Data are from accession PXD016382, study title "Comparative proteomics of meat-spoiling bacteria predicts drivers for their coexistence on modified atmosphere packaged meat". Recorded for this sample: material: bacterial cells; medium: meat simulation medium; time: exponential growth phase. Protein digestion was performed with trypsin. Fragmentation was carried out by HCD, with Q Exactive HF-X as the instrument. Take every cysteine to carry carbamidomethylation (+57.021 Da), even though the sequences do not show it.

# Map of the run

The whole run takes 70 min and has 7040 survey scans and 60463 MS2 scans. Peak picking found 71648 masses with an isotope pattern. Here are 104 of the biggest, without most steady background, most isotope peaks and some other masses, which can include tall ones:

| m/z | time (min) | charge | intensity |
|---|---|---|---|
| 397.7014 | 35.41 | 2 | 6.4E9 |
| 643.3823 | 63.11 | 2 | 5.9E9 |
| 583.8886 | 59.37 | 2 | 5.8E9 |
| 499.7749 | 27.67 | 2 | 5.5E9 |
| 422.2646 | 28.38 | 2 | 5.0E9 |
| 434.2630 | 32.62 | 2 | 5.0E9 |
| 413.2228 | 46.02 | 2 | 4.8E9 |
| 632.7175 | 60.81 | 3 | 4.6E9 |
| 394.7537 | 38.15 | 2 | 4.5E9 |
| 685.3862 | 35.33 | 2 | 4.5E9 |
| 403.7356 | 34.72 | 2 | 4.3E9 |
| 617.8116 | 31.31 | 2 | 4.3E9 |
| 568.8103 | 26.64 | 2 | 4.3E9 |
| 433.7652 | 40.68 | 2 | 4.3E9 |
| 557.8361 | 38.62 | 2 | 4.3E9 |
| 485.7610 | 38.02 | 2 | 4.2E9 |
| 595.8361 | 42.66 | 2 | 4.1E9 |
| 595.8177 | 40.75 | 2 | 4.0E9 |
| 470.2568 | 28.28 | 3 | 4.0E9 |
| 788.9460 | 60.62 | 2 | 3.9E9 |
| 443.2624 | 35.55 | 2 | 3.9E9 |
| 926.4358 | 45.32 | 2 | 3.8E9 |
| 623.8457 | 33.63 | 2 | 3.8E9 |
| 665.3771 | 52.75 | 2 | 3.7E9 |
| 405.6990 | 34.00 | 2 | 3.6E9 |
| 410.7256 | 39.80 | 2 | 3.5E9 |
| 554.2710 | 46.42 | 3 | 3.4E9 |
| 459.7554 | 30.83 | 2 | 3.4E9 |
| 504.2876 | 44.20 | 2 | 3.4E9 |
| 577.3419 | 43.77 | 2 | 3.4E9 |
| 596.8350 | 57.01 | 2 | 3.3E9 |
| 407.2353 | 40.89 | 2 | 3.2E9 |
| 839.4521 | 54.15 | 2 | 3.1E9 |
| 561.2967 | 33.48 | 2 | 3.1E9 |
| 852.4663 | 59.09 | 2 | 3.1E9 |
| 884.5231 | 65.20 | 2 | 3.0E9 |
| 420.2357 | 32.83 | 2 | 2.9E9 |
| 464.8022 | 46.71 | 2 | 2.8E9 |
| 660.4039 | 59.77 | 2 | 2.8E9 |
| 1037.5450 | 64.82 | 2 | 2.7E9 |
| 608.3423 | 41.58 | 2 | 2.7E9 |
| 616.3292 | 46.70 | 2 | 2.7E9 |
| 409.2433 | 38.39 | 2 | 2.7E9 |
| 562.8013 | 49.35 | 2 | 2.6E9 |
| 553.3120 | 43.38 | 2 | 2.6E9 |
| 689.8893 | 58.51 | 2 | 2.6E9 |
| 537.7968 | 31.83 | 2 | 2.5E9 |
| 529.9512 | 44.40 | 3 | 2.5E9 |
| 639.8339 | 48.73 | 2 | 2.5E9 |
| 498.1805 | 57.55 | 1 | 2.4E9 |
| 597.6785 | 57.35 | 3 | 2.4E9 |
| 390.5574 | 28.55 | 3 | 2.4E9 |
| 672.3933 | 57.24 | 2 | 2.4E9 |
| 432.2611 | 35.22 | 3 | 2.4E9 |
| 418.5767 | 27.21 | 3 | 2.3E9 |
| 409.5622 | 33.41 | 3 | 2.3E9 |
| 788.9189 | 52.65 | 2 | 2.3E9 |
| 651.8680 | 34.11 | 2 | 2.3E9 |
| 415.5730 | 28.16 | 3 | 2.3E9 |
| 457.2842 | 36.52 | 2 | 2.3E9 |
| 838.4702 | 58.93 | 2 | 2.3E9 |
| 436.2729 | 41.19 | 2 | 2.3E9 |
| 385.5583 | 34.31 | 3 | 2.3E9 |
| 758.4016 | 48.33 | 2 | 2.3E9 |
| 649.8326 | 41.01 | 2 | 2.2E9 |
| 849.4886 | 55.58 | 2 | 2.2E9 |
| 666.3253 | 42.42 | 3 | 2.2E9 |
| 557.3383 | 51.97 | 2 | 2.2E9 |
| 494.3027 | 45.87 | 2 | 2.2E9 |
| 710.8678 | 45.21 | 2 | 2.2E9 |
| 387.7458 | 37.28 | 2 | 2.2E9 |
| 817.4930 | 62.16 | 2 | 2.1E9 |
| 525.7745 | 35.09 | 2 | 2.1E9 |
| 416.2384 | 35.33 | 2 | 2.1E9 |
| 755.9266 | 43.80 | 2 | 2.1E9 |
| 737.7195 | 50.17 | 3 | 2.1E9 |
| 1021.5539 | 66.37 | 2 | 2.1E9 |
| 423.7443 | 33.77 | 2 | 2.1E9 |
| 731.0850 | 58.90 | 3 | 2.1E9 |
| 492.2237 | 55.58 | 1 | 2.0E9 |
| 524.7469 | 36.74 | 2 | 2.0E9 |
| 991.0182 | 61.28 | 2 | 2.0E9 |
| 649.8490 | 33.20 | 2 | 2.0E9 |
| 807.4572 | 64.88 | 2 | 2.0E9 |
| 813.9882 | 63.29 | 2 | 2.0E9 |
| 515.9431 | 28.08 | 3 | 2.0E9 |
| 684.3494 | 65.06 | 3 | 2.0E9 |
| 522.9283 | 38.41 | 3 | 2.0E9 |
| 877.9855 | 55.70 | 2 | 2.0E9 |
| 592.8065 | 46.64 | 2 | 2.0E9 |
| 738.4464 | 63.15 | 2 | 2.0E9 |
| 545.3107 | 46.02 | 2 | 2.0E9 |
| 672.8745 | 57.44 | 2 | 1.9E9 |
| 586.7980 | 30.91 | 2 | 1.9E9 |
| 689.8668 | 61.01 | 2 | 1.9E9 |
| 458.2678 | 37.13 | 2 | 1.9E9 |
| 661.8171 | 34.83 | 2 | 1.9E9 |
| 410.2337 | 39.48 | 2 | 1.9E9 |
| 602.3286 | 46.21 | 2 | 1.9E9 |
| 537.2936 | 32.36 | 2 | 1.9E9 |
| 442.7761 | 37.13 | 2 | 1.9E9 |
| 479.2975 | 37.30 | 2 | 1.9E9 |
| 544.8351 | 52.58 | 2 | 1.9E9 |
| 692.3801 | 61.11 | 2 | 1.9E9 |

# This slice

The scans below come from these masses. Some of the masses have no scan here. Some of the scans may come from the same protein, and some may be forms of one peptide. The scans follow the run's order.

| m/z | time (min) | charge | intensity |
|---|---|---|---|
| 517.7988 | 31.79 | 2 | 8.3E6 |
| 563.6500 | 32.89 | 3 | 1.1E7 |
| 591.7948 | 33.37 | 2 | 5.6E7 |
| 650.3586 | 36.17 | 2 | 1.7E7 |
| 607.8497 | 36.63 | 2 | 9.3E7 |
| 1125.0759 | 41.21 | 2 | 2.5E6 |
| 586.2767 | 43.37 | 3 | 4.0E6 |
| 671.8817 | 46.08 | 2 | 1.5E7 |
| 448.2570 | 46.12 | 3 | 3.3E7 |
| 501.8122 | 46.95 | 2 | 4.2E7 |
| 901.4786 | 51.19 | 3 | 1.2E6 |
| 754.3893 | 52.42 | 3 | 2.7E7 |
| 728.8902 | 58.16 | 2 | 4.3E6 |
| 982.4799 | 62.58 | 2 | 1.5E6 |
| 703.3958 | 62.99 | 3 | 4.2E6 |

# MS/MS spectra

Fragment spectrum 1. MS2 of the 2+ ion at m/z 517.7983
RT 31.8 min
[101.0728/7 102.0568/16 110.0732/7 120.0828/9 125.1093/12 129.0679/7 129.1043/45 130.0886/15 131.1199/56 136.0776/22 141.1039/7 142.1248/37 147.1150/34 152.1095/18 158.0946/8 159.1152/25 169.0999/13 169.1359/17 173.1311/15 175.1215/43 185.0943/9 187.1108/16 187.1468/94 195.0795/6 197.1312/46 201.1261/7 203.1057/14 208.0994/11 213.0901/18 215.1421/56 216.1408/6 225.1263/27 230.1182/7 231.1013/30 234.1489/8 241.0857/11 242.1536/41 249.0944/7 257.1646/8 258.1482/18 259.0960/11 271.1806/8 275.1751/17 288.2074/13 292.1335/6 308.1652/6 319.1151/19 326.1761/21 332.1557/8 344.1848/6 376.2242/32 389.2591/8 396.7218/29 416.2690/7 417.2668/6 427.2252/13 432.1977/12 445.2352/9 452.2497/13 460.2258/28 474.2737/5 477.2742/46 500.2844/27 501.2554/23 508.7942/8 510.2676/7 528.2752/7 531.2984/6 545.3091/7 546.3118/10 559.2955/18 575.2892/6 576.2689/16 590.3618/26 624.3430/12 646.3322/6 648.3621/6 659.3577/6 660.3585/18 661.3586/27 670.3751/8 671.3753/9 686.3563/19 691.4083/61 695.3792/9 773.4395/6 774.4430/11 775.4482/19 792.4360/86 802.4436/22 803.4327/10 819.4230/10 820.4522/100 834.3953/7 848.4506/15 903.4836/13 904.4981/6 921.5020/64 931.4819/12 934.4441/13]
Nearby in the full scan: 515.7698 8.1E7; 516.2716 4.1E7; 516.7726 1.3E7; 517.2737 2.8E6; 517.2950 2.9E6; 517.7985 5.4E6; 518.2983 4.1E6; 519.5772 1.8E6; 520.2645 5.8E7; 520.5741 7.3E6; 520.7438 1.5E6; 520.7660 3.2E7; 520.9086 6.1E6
Proposed peptide: LTETLTTQK
Chance of being right: 99%
Protein: serine-type D-Ala-D-Ala carboxypeptidase (CNY62_05985, A0A1D2M098)
Assignments:
ion	m/z
y1	147.1150
y2	275.1751
y3	376.2242
y4	477.2742
y5	590.3618
y6	691.4083
y7	820.4522
y8	921.5020
b2	215.1421
b3	344.1848
b4	445.2352
y1-H2O	129.1043
y1-NH3	130.0886
y2-H2O	257.1646
y2-NH3	258.1482
y7-H2O	802.4436
y7-NH3	803.4327
y8-H2O	903.4836
y8-H2O 2+	452.2497
b2-H2O	197.1312
b3-H2O	326.1761
b4-H2O	427.2252
a2	187.1468
parent-H2O 2+	508.7942
Imm-Q	101.0728
Imm-E	102.0568

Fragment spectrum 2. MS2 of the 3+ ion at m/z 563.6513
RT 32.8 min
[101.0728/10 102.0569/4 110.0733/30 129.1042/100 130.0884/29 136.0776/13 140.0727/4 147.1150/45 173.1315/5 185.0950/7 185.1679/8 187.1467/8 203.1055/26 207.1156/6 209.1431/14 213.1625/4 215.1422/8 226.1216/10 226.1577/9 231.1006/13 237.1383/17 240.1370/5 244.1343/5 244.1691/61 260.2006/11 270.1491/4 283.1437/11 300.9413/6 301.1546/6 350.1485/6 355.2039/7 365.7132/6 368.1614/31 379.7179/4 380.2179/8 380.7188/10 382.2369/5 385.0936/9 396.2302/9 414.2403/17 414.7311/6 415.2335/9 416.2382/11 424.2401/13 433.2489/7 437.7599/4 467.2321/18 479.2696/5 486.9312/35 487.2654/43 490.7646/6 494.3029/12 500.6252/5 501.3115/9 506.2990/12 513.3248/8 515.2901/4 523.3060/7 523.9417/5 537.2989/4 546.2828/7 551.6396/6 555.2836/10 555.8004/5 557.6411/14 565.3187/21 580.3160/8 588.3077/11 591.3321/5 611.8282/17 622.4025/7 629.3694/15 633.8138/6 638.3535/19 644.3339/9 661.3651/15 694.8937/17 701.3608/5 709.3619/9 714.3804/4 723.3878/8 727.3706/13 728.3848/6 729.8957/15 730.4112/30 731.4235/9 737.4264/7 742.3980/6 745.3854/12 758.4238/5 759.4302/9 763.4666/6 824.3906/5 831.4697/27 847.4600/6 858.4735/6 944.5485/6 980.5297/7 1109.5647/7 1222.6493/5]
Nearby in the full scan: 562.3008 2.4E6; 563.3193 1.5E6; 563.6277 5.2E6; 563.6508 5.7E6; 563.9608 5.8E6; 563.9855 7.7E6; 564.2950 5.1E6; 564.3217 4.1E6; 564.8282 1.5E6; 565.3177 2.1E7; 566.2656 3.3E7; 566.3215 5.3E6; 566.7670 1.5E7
Proposed peptide: GDKLTETLTTQKEPK
Chance of being right: 99%
Protein: serine-type D-Ala-D-Ala carboxypeptidase (CNY62_05985, A0A1D2M098)
Assignments:
ion	m/z
y1	147.1150
y2	244.1691
y4	501.3115
y5	629.3694
y6 2+	365.7132
y7	831.4697
y7 2+	416.2382
y8	944.5485
y9 2+	523.3060
y11 2+	638.3535
y12 2+	694.8937
y13 3+	506.2990
b3	301.1546
b4	414.2403
b5	515.2901
b6	644.3339
b7	745.3854
b8	858.4735
b13 2+	723.3878
y1-H2O	129.1042
y1-NH3	130.0884
y2-H2O	226.1577
y3-H2O	355.2039
b3-H2O	283.1437
b4-H2O	396.2302
b7-H2O	727.3706
b13-H2O 2+	714.3804
parent-H2O 3+	557.6411
Imm-Q	101.0728
Imm-E	102.0569

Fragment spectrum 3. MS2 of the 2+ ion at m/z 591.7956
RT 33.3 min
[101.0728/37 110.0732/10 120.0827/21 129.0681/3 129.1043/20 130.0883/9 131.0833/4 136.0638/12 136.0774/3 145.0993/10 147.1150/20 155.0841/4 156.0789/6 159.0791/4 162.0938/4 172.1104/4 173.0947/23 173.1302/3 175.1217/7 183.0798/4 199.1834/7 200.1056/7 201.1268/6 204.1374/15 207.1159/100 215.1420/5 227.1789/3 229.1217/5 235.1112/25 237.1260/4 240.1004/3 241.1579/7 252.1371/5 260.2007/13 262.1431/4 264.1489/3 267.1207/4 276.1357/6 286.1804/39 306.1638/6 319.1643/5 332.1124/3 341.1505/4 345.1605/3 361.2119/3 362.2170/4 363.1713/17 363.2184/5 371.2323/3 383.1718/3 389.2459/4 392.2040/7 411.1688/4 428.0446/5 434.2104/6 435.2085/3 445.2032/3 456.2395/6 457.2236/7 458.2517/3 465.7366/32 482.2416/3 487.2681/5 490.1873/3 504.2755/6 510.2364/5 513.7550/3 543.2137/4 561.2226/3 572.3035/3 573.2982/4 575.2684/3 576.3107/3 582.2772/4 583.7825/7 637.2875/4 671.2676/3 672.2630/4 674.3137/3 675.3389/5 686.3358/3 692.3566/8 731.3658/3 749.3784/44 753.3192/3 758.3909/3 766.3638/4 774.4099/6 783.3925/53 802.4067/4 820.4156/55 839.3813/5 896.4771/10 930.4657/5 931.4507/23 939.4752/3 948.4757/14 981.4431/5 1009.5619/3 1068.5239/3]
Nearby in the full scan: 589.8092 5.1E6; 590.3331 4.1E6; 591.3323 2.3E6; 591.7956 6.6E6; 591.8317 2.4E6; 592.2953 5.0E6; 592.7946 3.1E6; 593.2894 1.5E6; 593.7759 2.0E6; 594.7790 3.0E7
Proposed peptide: SFQAGTSDEIK
Chance of being right: 99%
Protein: serine-type D-Ala-D-Ala carboxypeptidase (CNY62_05985, A0A1D2M098)
Assignments:
ion	m/z
y1	147.1150
y2	260.2007
y3	389.2459
y4	504.2755
y6	692.3566
y7	749.3784
y8	820.4156
y9	948.4757
b2	235.1112
b3	363.1713
b4	434.2104
y1-H2O	129.1043
y1-NH3	130.0883
y3-H2O	371.2323
y5-H2O	573.2982
y7-H2O	731.3658
y8-H2O	802.4067
y9-H2O	930.4657
y9-NH3	931.4507
y9-H2O 2+	465.7366
b3-H2O	345.1605
a2	207.1159
int AG	129.0681
int GT-CO	131.0833
int GT	159.0791
int QA-CO	172.1104
int QA	200.1056
int FQ	276.1357
int SDE	332.1124
Imm-Q	101.0728
Imm-F	120.0827

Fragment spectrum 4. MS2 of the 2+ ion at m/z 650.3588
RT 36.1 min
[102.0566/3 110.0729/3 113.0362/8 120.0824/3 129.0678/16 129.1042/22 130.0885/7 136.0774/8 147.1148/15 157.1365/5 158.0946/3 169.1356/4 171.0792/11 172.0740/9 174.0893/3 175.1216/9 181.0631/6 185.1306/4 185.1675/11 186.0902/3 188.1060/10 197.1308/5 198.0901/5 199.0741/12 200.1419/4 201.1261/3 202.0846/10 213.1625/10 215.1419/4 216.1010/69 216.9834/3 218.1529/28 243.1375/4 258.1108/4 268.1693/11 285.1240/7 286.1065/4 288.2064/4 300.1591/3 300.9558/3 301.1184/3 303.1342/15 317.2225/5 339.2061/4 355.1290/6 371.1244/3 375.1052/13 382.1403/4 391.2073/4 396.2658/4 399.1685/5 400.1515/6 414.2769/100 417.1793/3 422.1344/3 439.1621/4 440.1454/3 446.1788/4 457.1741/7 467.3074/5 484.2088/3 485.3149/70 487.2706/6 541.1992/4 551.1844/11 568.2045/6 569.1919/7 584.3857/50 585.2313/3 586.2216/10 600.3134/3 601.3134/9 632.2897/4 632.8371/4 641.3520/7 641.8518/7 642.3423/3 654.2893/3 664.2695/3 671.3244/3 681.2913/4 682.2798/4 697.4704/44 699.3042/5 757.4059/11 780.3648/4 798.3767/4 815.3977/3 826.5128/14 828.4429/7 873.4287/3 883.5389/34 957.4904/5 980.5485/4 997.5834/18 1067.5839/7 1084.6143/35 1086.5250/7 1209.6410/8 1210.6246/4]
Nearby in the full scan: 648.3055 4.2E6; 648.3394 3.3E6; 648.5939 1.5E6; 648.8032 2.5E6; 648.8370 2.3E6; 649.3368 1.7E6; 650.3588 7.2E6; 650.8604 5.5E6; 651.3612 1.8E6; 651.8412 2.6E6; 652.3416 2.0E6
Proposed peptide: TNSNGEIVAPVAK
Chance of being right: 50%
Next best: TNSNGELVAPVAK [50%]
Mass alone cannot separate the I and L versions.
Protein: serine-type D-Ala-D-Ala carboxypeptidase (CNY62_05985, A0A1D2M098)
Assignments, taking the likeliest candidate:
ion	m/z
y1	147.1148
y2	218.1529
y3	317.2225
y4	414.2769
y5	485.3149
y6	584.3857
y7	697.4704
y8	826.5128
y9	883.5389
y10	997.5834
y11	1084.6143
b2	216.1010
b3	303.1342
b4	417.1793
b8	815.3977
y1-H2O	129.1042
y1-NH3	130.0885
y2-H2O	200.1419
y2-NH3	201.1261
y4-H2O	396.2658
y10-NH3	980.5485
y11-NH3	1067.5839
b2-H2O	198.0901
b2-NH3	199.0741
b3-H2O	285.1240
b3-NH3	286.1065
b4-H2O	399.1685
b4-NH3	400.1515
b5-NH3	457.1741
b6-H2O	585.2313
b6-NH3	586.2216
b7-NH3	699.3042
b8-NH3	798.3767
a2	188.1060
parent-H2O 2+	641.3520
int PV-CO	169.1356
int NG	172.0740
int NS-CO	174.0893
int IV-CO	185.1675
int PV	197.1308
int NS	202.0846
int IV	213.1625
int EI-CO	215.1419
int EI	243.1375
int VAP	268.1693
int GEI	300.1591
int NGE	301.1184
int APVA	339.2061
Imm-E	102.0566
parent-H2O 2+ isotope	641.8518

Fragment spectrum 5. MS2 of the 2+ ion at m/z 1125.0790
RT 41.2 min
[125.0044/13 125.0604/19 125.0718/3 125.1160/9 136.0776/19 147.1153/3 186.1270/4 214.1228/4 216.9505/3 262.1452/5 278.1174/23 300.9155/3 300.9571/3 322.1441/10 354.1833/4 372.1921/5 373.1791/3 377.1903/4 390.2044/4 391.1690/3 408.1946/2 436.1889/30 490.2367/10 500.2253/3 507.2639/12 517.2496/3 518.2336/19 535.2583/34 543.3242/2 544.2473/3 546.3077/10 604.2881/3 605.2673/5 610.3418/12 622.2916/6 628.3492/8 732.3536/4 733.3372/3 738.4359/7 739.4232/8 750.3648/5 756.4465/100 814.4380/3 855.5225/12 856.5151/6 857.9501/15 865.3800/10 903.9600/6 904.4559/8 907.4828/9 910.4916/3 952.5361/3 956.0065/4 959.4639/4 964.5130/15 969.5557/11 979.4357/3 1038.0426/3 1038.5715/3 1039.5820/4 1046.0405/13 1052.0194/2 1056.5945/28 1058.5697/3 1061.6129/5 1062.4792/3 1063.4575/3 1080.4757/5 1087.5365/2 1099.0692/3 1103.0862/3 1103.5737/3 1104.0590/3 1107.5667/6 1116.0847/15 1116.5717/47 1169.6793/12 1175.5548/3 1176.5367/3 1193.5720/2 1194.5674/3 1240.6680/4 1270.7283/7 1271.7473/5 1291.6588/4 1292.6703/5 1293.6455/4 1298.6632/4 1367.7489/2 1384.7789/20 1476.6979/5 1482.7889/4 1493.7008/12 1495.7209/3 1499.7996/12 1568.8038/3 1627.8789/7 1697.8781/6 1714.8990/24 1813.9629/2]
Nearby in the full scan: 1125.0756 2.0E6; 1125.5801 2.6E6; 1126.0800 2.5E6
Proposed peptide: SAYNVSQDNTLSNVPLRQDK
Chance of being right: 99%
Protein: serine-type D-Ala-D-Ala carboxypeptidase (CNY62_05985, A0A1D2M098)
Assignments:
ion	m/z
y1	147.1153
y2	262.1452
y3	390.2044
y4	546.3077
y6	756.4465
y7	855.5225
y8	969.5557
y9	1056.5945
y10	1169.6793
y11	1270.7283
y12	1384.7789
y13	1499.7996
y14 2+	814.4380
y15	1714.8990
y15 2+	857.9501
y16	1813.9629
y16 2+	907.4828
y17 2+	964.5130
y18 2+	1046.0405
b3	322.1441
b4	436.1889
b5	535.2583
b6	622.2916
b8	865.3800
b10	1080.4757
b14	1493.7008
b19 2+	1052.0194
y3-H2O	372.1921
y3-NH3	373.1791
y6-H2O	738.4359
y6-NH3	739.4232
y8-NH3	952.5361
y12-NH3	1367.7489
y15-NH3	1697.8781
b5-H2O	517.2496
b5-NH3	518.2336
b6-NH3	605.2673
b11-H2O	1175.5548
b11-NH3	1176.5367
a4	408.1946
a5	507.2639
parent-NH3 2+	1116.5717
int NV-CO	186.1270
int NV	214.1228
int YN	278.1174
int PLRQD	610.3418
Imm-Y	136.0776

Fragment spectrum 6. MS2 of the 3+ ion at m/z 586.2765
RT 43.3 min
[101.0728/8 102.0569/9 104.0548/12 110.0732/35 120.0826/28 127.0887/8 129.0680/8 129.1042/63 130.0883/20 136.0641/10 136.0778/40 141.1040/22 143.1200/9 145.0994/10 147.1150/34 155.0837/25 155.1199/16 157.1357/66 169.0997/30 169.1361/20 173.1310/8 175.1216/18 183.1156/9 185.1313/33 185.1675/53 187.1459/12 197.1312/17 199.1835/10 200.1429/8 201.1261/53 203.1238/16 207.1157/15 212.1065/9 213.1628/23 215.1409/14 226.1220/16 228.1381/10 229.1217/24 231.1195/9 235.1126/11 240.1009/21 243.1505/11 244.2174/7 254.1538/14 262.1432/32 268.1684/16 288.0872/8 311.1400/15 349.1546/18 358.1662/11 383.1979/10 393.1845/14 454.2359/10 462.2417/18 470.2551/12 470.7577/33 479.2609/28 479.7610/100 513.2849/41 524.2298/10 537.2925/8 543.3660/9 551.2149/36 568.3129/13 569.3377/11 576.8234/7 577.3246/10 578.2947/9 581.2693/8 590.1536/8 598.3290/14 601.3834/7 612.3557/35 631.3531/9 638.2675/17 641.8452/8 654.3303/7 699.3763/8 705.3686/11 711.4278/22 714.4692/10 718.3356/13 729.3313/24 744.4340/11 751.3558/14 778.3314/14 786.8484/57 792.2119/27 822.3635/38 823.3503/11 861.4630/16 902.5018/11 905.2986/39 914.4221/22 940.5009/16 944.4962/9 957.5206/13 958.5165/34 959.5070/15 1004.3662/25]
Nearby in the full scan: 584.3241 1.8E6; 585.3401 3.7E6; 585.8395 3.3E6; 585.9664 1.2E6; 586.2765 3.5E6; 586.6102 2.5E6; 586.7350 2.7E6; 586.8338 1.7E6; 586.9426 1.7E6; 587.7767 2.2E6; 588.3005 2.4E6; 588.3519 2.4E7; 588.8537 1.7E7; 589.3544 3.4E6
Proposed peptide: LAN[Deamidated]GDENKYINMMDK
Chance of being right: 90%
Protein: serine-type D-Ala-D-Ala carboxypeptidase (CNY62_05985, A0A1D2M098)
Assignments:
ion	m/z
y1	147.1150
y2	262.1432
y3	393.1845
y4	524.2298
y5	638.2675
y6	751.3558
y7	914.4221
y12 2+	729.3313
y13 2+	786.8484
y14 2+	822.3635
b2	185.1313
y1-H2O	129.1042
y1-NH3	130.0883
y13-NH3 2+	778.3314
a2	157.1357
int N[Deamidated]GD	288.0872
Imm-E	102.0569
Imm-M	104.0548
Imm-Y	136.0778

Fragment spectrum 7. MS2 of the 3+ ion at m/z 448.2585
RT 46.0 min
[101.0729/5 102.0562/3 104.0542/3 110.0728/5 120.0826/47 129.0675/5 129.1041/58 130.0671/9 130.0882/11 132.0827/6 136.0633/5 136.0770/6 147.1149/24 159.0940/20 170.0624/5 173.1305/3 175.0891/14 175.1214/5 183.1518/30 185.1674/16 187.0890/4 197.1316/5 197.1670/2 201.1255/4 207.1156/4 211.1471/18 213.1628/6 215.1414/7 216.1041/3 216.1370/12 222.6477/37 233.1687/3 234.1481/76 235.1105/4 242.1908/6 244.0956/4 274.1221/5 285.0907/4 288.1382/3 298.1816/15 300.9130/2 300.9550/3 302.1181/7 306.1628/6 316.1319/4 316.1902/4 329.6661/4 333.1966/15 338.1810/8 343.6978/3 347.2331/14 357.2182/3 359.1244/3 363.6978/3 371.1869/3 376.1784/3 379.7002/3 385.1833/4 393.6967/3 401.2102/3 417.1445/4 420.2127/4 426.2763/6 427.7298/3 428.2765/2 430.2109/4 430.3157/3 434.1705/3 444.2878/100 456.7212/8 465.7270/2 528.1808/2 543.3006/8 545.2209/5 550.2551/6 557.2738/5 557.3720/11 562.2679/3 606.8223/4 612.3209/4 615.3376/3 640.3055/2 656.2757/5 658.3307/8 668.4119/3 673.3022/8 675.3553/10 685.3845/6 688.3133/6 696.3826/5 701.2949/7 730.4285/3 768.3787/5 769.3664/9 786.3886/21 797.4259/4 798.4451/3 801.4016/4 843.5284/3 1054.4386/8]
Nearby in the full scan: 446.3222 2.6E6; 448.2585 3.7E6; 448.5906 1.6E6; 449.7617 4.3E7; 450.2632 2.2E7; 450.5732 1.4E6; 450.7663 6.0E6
Proposed peptide: IKWDDQLPISK
Chance of being right: 99%
Protein: serine-type D-Ala-D-Ala carboxypeptidase (CNY62_05985, A0A1D2M098)
Assignments:
ion	m/z
y1	147.1149
y2	234.1481
y3	347.2331
y4	444.2878
y4 2+	222.6477
y5	557.3720
y10 2+	615.3376
b2	242.1908
b4	543.3006
b5	658.3307
b5 2+	329.6661
b6	786.3886
b6 2+	393.6967
y1-H2O	129.1041
y1-NH3	130.0882
y2-H2O	216.1370
y4-H2O	426.2763
y6-NH3	668.4119
y10-NH3 2+	606.8223
b6-H2O	768.3787
b6-NH3	769.3664
b6-NH3 2+	385.1833
int IS-CO	173.1305
int LP-CO	183.1518
int IS	201.1255
int LP	211.1471
int DQ	244.0956
int WD-CO	274.1221
int PIS	298.1816
int WD	302.1181
int DDQ	359.1244
int WDD	417.1445
int KWD	430.2109
Imm-Q	101.0729
Imm-W	159.0940

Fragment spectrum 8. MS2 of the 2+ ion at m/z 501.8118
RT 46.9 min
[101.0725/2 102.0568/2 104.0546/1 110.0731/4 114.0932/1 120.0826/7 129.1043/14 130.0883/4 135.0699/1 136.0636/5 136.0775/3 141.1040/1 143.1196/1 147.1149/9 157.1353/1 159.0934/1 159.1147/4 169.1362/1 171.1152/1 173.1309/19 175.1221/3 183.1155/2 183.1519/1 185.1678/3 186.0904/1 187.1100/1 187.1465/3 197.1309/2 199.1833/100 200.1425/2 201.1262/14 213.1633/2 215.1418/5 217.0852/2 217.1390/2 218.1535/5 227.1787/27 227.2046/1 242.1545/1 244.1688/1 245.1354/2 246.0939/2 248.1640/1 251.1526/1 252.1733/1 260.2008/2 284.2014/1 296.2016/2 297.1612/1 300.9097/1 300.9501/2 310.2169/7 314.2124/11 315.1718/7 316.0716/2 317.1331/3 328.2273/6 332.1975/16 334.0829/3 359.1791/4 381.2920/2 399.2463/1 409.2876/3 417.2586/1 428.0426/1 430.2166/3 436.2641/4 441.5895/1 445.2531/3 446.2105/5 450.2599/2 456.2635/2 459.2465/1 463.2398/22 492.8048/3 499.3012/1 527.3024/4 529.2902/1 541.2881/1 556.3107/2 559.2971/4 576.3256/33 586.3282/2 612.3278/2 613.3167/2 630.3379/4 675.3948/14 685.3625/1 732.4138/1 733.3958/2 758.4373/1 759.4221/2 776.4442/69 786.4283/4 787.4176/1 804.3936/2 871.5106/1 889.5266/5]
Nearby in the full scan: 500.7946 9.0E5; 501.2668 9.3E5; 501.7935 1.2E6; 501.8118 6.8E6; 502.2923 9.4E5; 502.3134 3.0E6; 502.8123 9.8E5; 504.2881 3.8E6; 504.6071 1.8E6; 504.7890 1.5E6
Proposed peptide: LITVIMNAK
Chance of being right: 99%
Protein: serine-type D-Ala-D-Ala carboxypeptidase (CNY62_05985, A0A1D2M098)
Assignments:
ion	m/z
y1	147.1149
y2	218.1535
y3	332.1975
y4	463.2398
y5	576.3256
y6	675.3948
y7	776.4442
y8	889.5266
b2	227.1787
b3	328.2273
y1-H2O	129.1043
y1-NH3	130.0883
y2-H2O	200.1425
y2-NH3	201.1262
y3-NH3	315.1718
y4-NH3	446.2105
y5-NH3	559.2971
y7-H2O	758.4373
y7-NH3	759.4221
y8-H2O 2+	436.2641
b3-H2O	310.2169
b4-H2O	409.2876
a2	199.1833
parent-H2O 2+	492.8048
int VI-CO	185.1678
int NA	186.0904
int IT-CO	187.1465
int IT-H2O	197.1309
int VI	213.1633
int IT	215.1418
int IM-CO	217.1390
int IM	245.1354
int MN	246.0939
int ITV-H2O	296.2016
int ITV	314.2124
int MNA	317.1331
int IMN	359.1791
int IMNA	430.2166
int TVIM	445.2531
Imm-M	104.0546

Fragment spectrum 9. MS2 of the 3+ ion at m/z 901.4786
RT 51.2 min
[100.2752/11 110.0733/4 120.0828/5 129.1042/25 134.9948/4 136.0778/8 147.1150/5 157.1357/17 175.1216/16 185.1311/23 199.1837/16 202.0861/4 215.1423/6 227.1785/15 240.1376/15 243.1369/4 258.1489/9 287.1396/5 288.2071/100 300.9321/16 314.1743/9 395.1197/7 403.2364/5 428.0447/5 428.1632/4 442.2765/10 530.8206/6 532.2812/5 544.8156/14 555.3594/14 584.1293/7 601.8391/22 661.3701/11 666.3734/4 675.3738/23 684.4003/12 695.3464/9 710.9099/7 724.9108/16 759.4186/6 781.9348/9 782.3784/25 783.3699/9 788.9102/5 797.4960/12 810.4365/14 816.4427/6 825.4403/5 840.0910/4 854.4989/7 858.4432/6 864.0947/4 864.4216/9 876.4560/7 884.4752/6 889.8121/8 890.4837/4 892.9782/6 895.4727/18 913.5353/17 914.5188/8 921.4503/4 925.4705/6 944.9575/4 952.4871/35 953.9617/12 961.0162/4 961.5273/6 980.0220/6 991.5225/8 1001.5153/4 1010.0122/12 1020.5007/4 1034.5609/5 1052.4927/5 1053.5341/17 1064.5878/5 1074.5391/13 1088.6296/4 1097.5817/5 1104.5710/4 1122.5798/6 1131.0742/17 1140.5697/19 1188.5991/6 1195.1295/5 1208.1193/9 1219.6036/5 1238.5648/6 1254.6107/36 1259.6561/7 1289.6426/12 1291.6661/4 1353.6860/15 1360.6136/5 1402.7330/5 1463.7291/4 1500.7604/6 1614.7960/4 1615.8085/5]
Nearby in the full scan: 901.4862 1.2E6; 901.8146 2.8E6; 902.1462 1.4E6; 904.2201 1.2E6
Proposed peptide: LAEKLELGPHNFVNSTGLSYEDIR
Chance of being right: 99%
Protein: serine-type D-Ala-D-Ala carboxypeptidase (CNY62_05985, A0A1D2M098)
Assignments:
ion	m/z
y1	175.1216
y2	288.2071
y3	403.2364
y4	532.2812
y5	695.3464
y6	782.3784
y8	952.4871
y9	1053.5341
y10	1140.5697
y11	1254.6107
y12	1353.6860
y13	1500.7604
y14	1614.7960
y18 2+	1010.0122
y19 2+	1074.5391
y20 2+	1131.0742
y21 2+	1195.1295
y22 2+	1259.6561
b2	185.1311
b3	314.1743
b4	442.2765
b5	555.3594
b6	684.4003
b7	797.4960
b8	854.4989
b10	1088.6296
b10 2+	544.8156
b11 2+	601.8391
b12 2+	675.3738
b13 2+	724.9108
b14 2+	781.9348
b15 2+	825.4403
b18 2+	961.0162
b22 2+	1208.1193
y17-NH3 2+	944.9575
b12-H2O 2+	666.3734
b15-H2O 2+	816.4427
a2	157.1357
parent-H2O 3+	895.4727
int NS	202.0861
int LE-CO	215.1423
int EK-H2O	240.1376
int LE	243.1369
int EK	258.1489
Imm-H	110.0733
Imm-F	120.0828
Imm-Y	136.0778
y14 isotope	1615.8085

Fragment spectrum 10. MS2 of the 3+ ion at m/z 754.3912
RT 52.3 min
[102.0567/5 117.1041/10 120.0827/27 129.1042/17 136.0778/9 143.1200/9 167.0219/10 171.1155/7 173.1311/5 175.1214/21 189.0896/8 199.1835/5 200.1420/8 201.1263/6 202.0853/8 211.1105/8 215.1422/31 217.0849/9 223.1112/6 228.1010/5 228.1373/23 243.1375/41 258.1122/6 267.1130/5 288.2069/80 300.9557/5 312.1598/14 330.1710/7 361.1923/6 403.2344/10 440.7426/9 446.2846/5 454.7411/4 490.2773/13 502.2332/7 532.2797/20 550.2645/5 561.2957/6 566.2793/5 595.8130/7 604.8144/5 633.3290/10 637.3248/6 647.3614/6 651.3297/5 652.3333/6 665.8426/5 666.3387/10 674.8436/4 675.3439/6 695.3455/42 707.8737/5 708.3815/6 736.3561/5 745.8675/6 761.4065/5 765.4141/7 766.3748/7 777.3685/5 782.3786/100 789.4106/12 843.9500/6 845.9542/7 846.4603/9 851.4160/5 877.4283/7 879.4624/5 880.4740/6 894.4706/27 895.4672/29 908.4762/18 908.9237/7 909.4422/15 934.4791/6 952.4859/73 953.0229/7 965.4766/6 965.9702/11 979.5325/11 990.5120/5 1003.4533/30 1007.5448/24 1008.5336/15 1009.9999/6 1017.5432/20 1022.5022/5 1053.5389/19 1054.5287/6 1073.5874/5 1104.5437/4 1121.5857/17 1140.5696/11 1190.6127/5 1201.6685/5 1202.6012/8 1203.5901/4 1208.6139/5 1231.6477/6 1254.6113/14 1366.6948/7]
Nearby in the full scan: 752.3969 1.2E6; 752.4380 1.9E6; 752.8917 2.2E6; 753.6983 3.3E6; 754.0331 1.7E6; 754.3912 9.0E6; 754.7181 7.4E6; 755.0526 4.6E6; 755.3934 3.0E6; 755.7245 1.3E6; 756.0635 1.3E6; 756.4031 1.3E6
Against scan 9, the neutral mass is about 441.26 Da lighter. Recurring here: scan 9's y3, y4, y5, y6, y8, y9, y10 and y11. Shifted by that mass, divided by the ion's charge: that scan's b6 to 243.1375 (b2 here), b10 to 647.3614 (b6 here), b12 2+ to 454.7411 (b8 2+ here), b14 2+ to 561.2957 (b10 2+ here), b15 2+ to 604.8144 (b11 2+ here).
Proposed peptide: LELGPHNFVNSTGLSYEDIR
Chance of being right: 99%
Protein: serine-type D-Ala-D-Ala carboxypeptidase (CNY62_05985, A0A1D2M098)
Assignments:
ion	m/z
y1	175.1214
y2	288.2069
y3	403.2344
y4	532.2797
y5	695.3455
y6	782.3786
y7	895.4672
y8	952.4859
y9	1053.5389
y10	1140.5696
y11	1254.6113
b2	243.1375
b6	647.3614
b7	761.4065
b8	908.4762
b8 2+	454.7411
b9	1007.5448
b10	1121.5857
b10 2+	561.2957
b11	1208.6139
b11 2+	604.8144
b13	1366.6948
y8-H2O	934.4791
b9-NH3	990.5120
b11-H2O	1190.6127
b11-H2O 2+	595.8130
b13-H2O 2+	674.8436
b13-NH3 2+	675.3439
a2	215.1422
a8	880.4740
int LG-CO	143.1200
int LG	171.1155
int LS-CO	173.1311
int ST	189.0896
int LS	201.1263
int NS	202.0853
int NFV	361.1923
Imm-E	102.0567
Imm-F	120.0827
Imm-Y	136.0778

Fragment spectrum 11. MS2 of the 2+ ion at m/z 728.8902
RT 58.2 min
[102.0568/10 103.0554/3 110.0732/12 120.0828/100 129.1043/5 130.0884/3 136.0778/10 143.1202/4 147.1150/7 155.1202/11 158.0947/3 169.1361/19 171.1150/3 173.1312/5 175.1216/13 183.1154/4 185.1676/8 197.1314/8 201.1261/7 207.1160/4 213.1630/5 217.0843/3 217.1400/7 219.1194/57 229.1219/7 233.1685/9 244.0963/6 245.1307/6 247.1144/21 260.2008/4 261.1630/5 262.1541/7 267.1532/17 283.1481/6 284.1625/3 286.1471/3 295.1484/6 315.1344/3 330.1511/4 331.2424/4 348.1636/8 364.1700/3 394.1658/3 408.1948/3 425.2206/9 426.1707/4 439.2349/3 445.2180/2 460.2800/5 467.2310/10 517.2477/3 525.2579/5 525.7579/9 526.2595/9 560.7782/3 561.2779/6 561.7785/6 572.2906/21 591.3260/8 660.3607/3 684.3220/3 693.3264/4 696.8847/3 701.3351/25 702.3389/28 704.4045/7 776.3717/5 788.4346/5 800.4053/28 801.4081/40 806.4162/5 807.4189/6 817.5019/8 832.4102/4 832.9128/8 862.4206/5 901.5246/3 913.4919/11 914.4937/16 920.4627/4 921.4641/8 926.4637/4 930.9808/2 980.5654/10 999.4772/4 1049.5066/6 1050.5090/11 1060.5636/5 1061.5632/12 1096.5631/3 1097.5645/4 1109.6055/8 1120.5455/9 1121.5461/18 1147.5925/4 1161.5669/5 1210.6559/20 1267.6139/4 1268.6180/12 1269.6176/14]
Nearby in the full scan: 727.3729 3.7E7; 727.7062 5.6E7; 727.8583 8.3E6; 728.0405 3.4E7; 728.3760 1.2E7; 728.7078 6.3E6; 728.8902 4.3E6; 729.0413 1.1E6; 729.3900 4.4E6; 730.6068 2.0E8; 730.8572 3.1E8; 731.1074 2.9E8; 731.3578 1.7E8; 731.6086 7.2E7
Proposed peptide: M[Oxidation]VTEYLLMEAIK
Chance of being right: 90%
Protein: serine-type D-Ala-D-Ala carboxypeptidase (CNY62_05985, A0A1D2M098)
Assignments:
ion	m/z
y1	147.1150
y2	260.2008
y3	331.2424
y4	460.2800
y5	591.3260
y6	704.4045
y7	817.5019
y8	980.5654
y9	1109.6055
y10	1210.6559
b2	247.1144
b3	348.1636
y1-H2O	129.1043
y1-NH3	130.0884
b2-CH4SO	183.1154
b3-CH4SO	284.1625
b3-H2O	330.1511
a2	219.1194
parent-CH4SO 2+	696.8847
Imm-E	102.0568
Imm-Y	136.0778
Further peaks fit a co-eluting peptide: FYDMIANVITDR, charge 2, m/z 729.37; its peaks: y1 175.1216, b3 426.1707, y7 788.4346, y8 901.5246, y10 1147.5925

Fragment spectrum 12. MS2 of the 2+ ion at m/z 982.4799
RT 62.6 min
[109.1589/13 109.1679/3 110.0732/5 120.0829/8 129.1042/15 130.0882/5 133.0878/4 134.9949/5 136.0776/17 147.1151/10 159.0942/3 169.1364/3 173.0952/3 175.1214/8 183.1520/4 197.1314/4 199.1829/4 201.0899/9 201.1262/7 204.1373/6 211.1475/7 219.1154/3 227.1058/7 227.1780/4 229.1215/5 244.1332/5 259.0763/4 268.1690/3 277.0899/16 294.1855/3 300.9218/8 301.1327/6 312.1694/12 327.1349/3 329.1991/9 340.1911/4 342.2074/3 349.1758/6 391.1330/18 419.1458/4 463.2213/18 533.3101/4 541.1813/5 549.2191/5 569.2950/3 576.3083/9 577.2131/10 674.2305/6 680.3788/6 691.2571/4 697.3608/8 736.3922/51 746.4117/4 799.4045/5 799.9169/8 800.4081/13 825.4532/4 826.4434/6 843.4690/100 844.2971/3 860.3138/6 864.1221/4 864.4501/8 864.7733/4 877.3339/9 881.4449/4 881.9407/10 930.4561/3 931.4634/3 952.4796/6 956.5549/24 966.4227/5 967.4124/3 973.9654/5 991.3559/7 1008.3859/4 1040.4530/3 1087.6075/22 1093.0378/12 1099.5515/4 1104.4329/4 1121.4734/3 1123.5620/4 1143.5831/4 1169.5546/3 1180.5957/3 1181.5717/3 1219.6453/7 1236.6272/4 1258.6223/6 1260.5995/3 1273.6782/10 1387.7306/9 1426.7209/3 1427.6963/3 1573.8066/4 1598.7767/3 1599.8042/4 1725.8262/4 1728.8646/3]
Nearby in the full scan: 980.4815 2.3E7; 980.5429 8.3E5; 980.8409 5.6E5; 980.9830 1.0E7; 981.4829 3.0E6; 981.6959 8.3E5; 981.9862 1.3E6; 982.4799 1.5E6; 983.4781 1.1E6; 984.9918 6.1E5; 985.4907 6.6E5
Proposed peptide: M[Oxidation]ENWNWMLPGLINSDK
Chance of being right: 90%
Protein: serine-type D-Ala-D-Ala carboxypeptidase (CNY62_05985, A0A1D2M098)
Assignments:
ion	m/z
y1	147.1151
y3	349.1758
y4	463.2213
y5	576.3083
y7	746.4117
y8	843.4690
y9	956.5549
y10	1087.6075
y11	1273.6782
y12	1387.7306
y13	1573.8066
b2	277.0899
b3	391.1330
b4	577.2131
b5	691.2571
b6	877.3339
b7	1008.3859
b8	1121.4734
y1-H2O	129.1042
y1-NH3	130.0882
y2-H2O	244.1332
y8-H2O	825.4532
y8-NH3	826.4434
b2-H2O	259.0763
b3-CH4SO	327.1349
b5-NH3	674.2305
b6-NH3	860.3138
b7-NH3	991.3559
b8-NH3	1104.4329
a4	549.2191
parent-NH3 2+	973.9654
int LPG	268.1690
Imm-W	159.0942

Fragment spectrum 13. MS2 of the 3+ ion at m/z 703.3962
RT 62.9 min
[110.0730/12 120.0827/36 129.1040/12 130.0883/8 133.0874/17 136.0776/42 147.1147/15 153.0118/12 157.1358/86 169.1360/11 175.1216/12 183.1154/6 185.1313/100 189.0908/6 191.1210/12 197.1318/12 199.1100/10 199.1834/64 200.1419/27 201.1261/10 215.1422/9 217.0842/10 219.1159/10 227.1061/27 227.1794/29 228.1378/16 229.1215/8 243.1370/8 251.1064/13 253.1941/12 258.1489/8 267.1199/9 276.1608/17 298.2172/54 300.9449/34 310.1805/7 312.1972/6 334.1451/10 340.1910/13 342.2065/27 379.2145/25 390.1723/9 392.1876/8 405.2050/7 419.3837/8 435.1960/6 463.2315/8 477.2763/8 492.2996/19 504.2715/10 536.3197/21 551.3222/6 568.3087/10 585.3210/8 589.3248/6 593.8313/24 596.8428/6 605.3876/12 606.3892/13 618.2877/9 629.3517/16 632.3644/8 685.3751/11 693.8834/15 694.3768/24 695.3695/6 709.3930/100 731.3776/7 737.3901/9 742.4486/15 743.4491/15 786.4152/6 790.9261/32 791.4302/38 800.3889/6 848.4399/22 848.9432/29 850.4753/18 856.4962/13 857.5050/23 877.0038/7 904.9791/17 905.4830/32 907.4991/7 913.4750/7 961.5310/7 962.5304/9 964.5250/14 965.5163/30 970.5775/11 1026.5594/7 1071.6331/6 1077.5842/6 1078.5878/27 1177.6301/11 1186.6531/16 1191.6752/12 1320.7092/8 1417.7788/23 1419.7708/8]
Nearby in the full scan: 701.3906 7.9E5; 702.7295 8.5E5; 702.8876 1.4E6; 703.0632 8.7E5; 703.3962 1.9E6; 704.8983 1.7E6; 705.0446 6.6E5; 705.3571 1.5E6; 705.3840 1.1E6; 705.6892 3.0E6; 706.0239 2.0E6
Proposed peptide: ALILDYPEILDFAKVEEK as its M+2 isotope
Chance of being right: 99%
Protein: serine-type D-Ala-D-Ala carboxypeptidase (CNY62_05985, A0A1D2M098)
Assignments:
ion	m/z
y1	147.1147
y2	276.1608
y3	405.2050
y4	504.2715
y5	632.3644
y7	850.4753
y8	965.5163
y9	1078.5878
y10	1191.6752
y11	1320.7092
y12	1417.7788
y12 2+	709.3930
y13 2+	790.9261
y14 2+	848.4399
y15 2+	904.9791
y16 2+	961.5310
b2	185.1313
b3	298.2172
y1-H2O	129.1040
y1-NH3	130.0883
y2-H2O	258.1489
b16-NH3 2+	907.4991
a2	157.1358
int DFA	334.1451
int PEI	340.1910
int ILD	342.2065
int YPE	390.1723
int LDY	392.1876
int PEILD	568.3087
Imm-F	120.0827
Imm-Y	136.0776
y13 2+ isotope	791.4302
y14 2+ isotope	848.9432
y15 2+ isotope	905.4830

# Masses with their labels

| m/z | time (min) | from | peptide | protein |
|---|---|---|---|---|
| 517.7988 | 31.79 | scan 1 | LTETLTTQK | serine-type D-Ala-D-Ala carboxypeptidase (A0A1D2M098) |
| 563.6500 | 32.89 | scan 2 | GDKLTETLTTQKEPK | serine-type D-Ala-D-Ala carboxypeptidase (A0A1D2M098) |
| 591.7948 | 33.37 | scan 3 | SFQAGTSDEIK | serine-type D-Ala-D-Ala carboxypeptidase (A0A1D2M098) |
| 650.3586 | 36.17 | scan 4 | TNSNGEIVAPVAK (I or L uncertain) | serine-type D-Ala-D-Ala carboxypeptidase (A0A1D2M098) |
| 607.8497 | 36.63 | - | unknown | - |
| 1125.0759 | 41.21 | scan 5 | SAYNVSQDNTLSNVPLRQDK | serine-type D-Ala-D-Ala carboxypeptidase (A0A1D2M098) |
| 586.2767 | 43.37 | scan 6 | LAN[Deamidated]GDENKYINMMDK | serine-type D-Ala-D-Ala carboxypeptidase (A0A1D2M098) |
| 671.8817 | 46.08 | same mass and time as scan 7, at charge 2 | IKWDDQLPISK | serine-type D-Ala-D-Ala carboxypeptidase (A0A1D2M098) |
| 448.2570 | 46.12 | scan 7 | IKWDDQLPISK | serine-type D-Ala-D-Ala carboxypeptidase (A0A1D2M098) |
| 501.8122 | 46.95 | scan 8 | LITVIMNAK | serine-type D-Ala-D-Ala carboxypeptidase (A0A1D2M098) |
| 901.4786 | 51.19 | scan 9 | LAEKLELGPHNFVNSTGLSYEDIR | serine-type D-Ala-D-Ala carboxypeptidase (A0A1D2M098) |
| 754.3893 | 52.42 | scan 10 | LELGPHNFVNSTGLSYEDIR | serine-type D-Ala-D-Ala carboxypeptidase (A0A1D2M098) |
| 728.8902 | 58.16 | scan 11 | M[Oxidation]VTEYLLMEAIK | serine-type D-Ala-D-Ala carboxypeptidase (A0A1D2M098) |
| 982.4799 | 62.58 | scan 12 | M[Oxidation]ENWNWMLPGLINSDK | serine-type D-Ala-D-Ala carboxypeptidase (A0A1D2M098) |
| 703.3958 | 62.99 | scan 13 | ALILDYPEILDFAKVEEK as its M+2 isotope | serine-type D-Ala-D-Ala carboxypeptidase (A0A1D2M098) |

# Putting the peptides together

- Scans 1, 2, 3, 4, 5, 6, 7, 8, 9, 10, 11, 12 and 13: 13 peptides of serine-type D-Ala-D-Ala carboxypeptidase (CNY62_05985, A0A1D2M098). These scans cover residues 69-80, 84-114, 141-179, 203-247, 277-285, 331-345 and 367-379 of its 448 residues.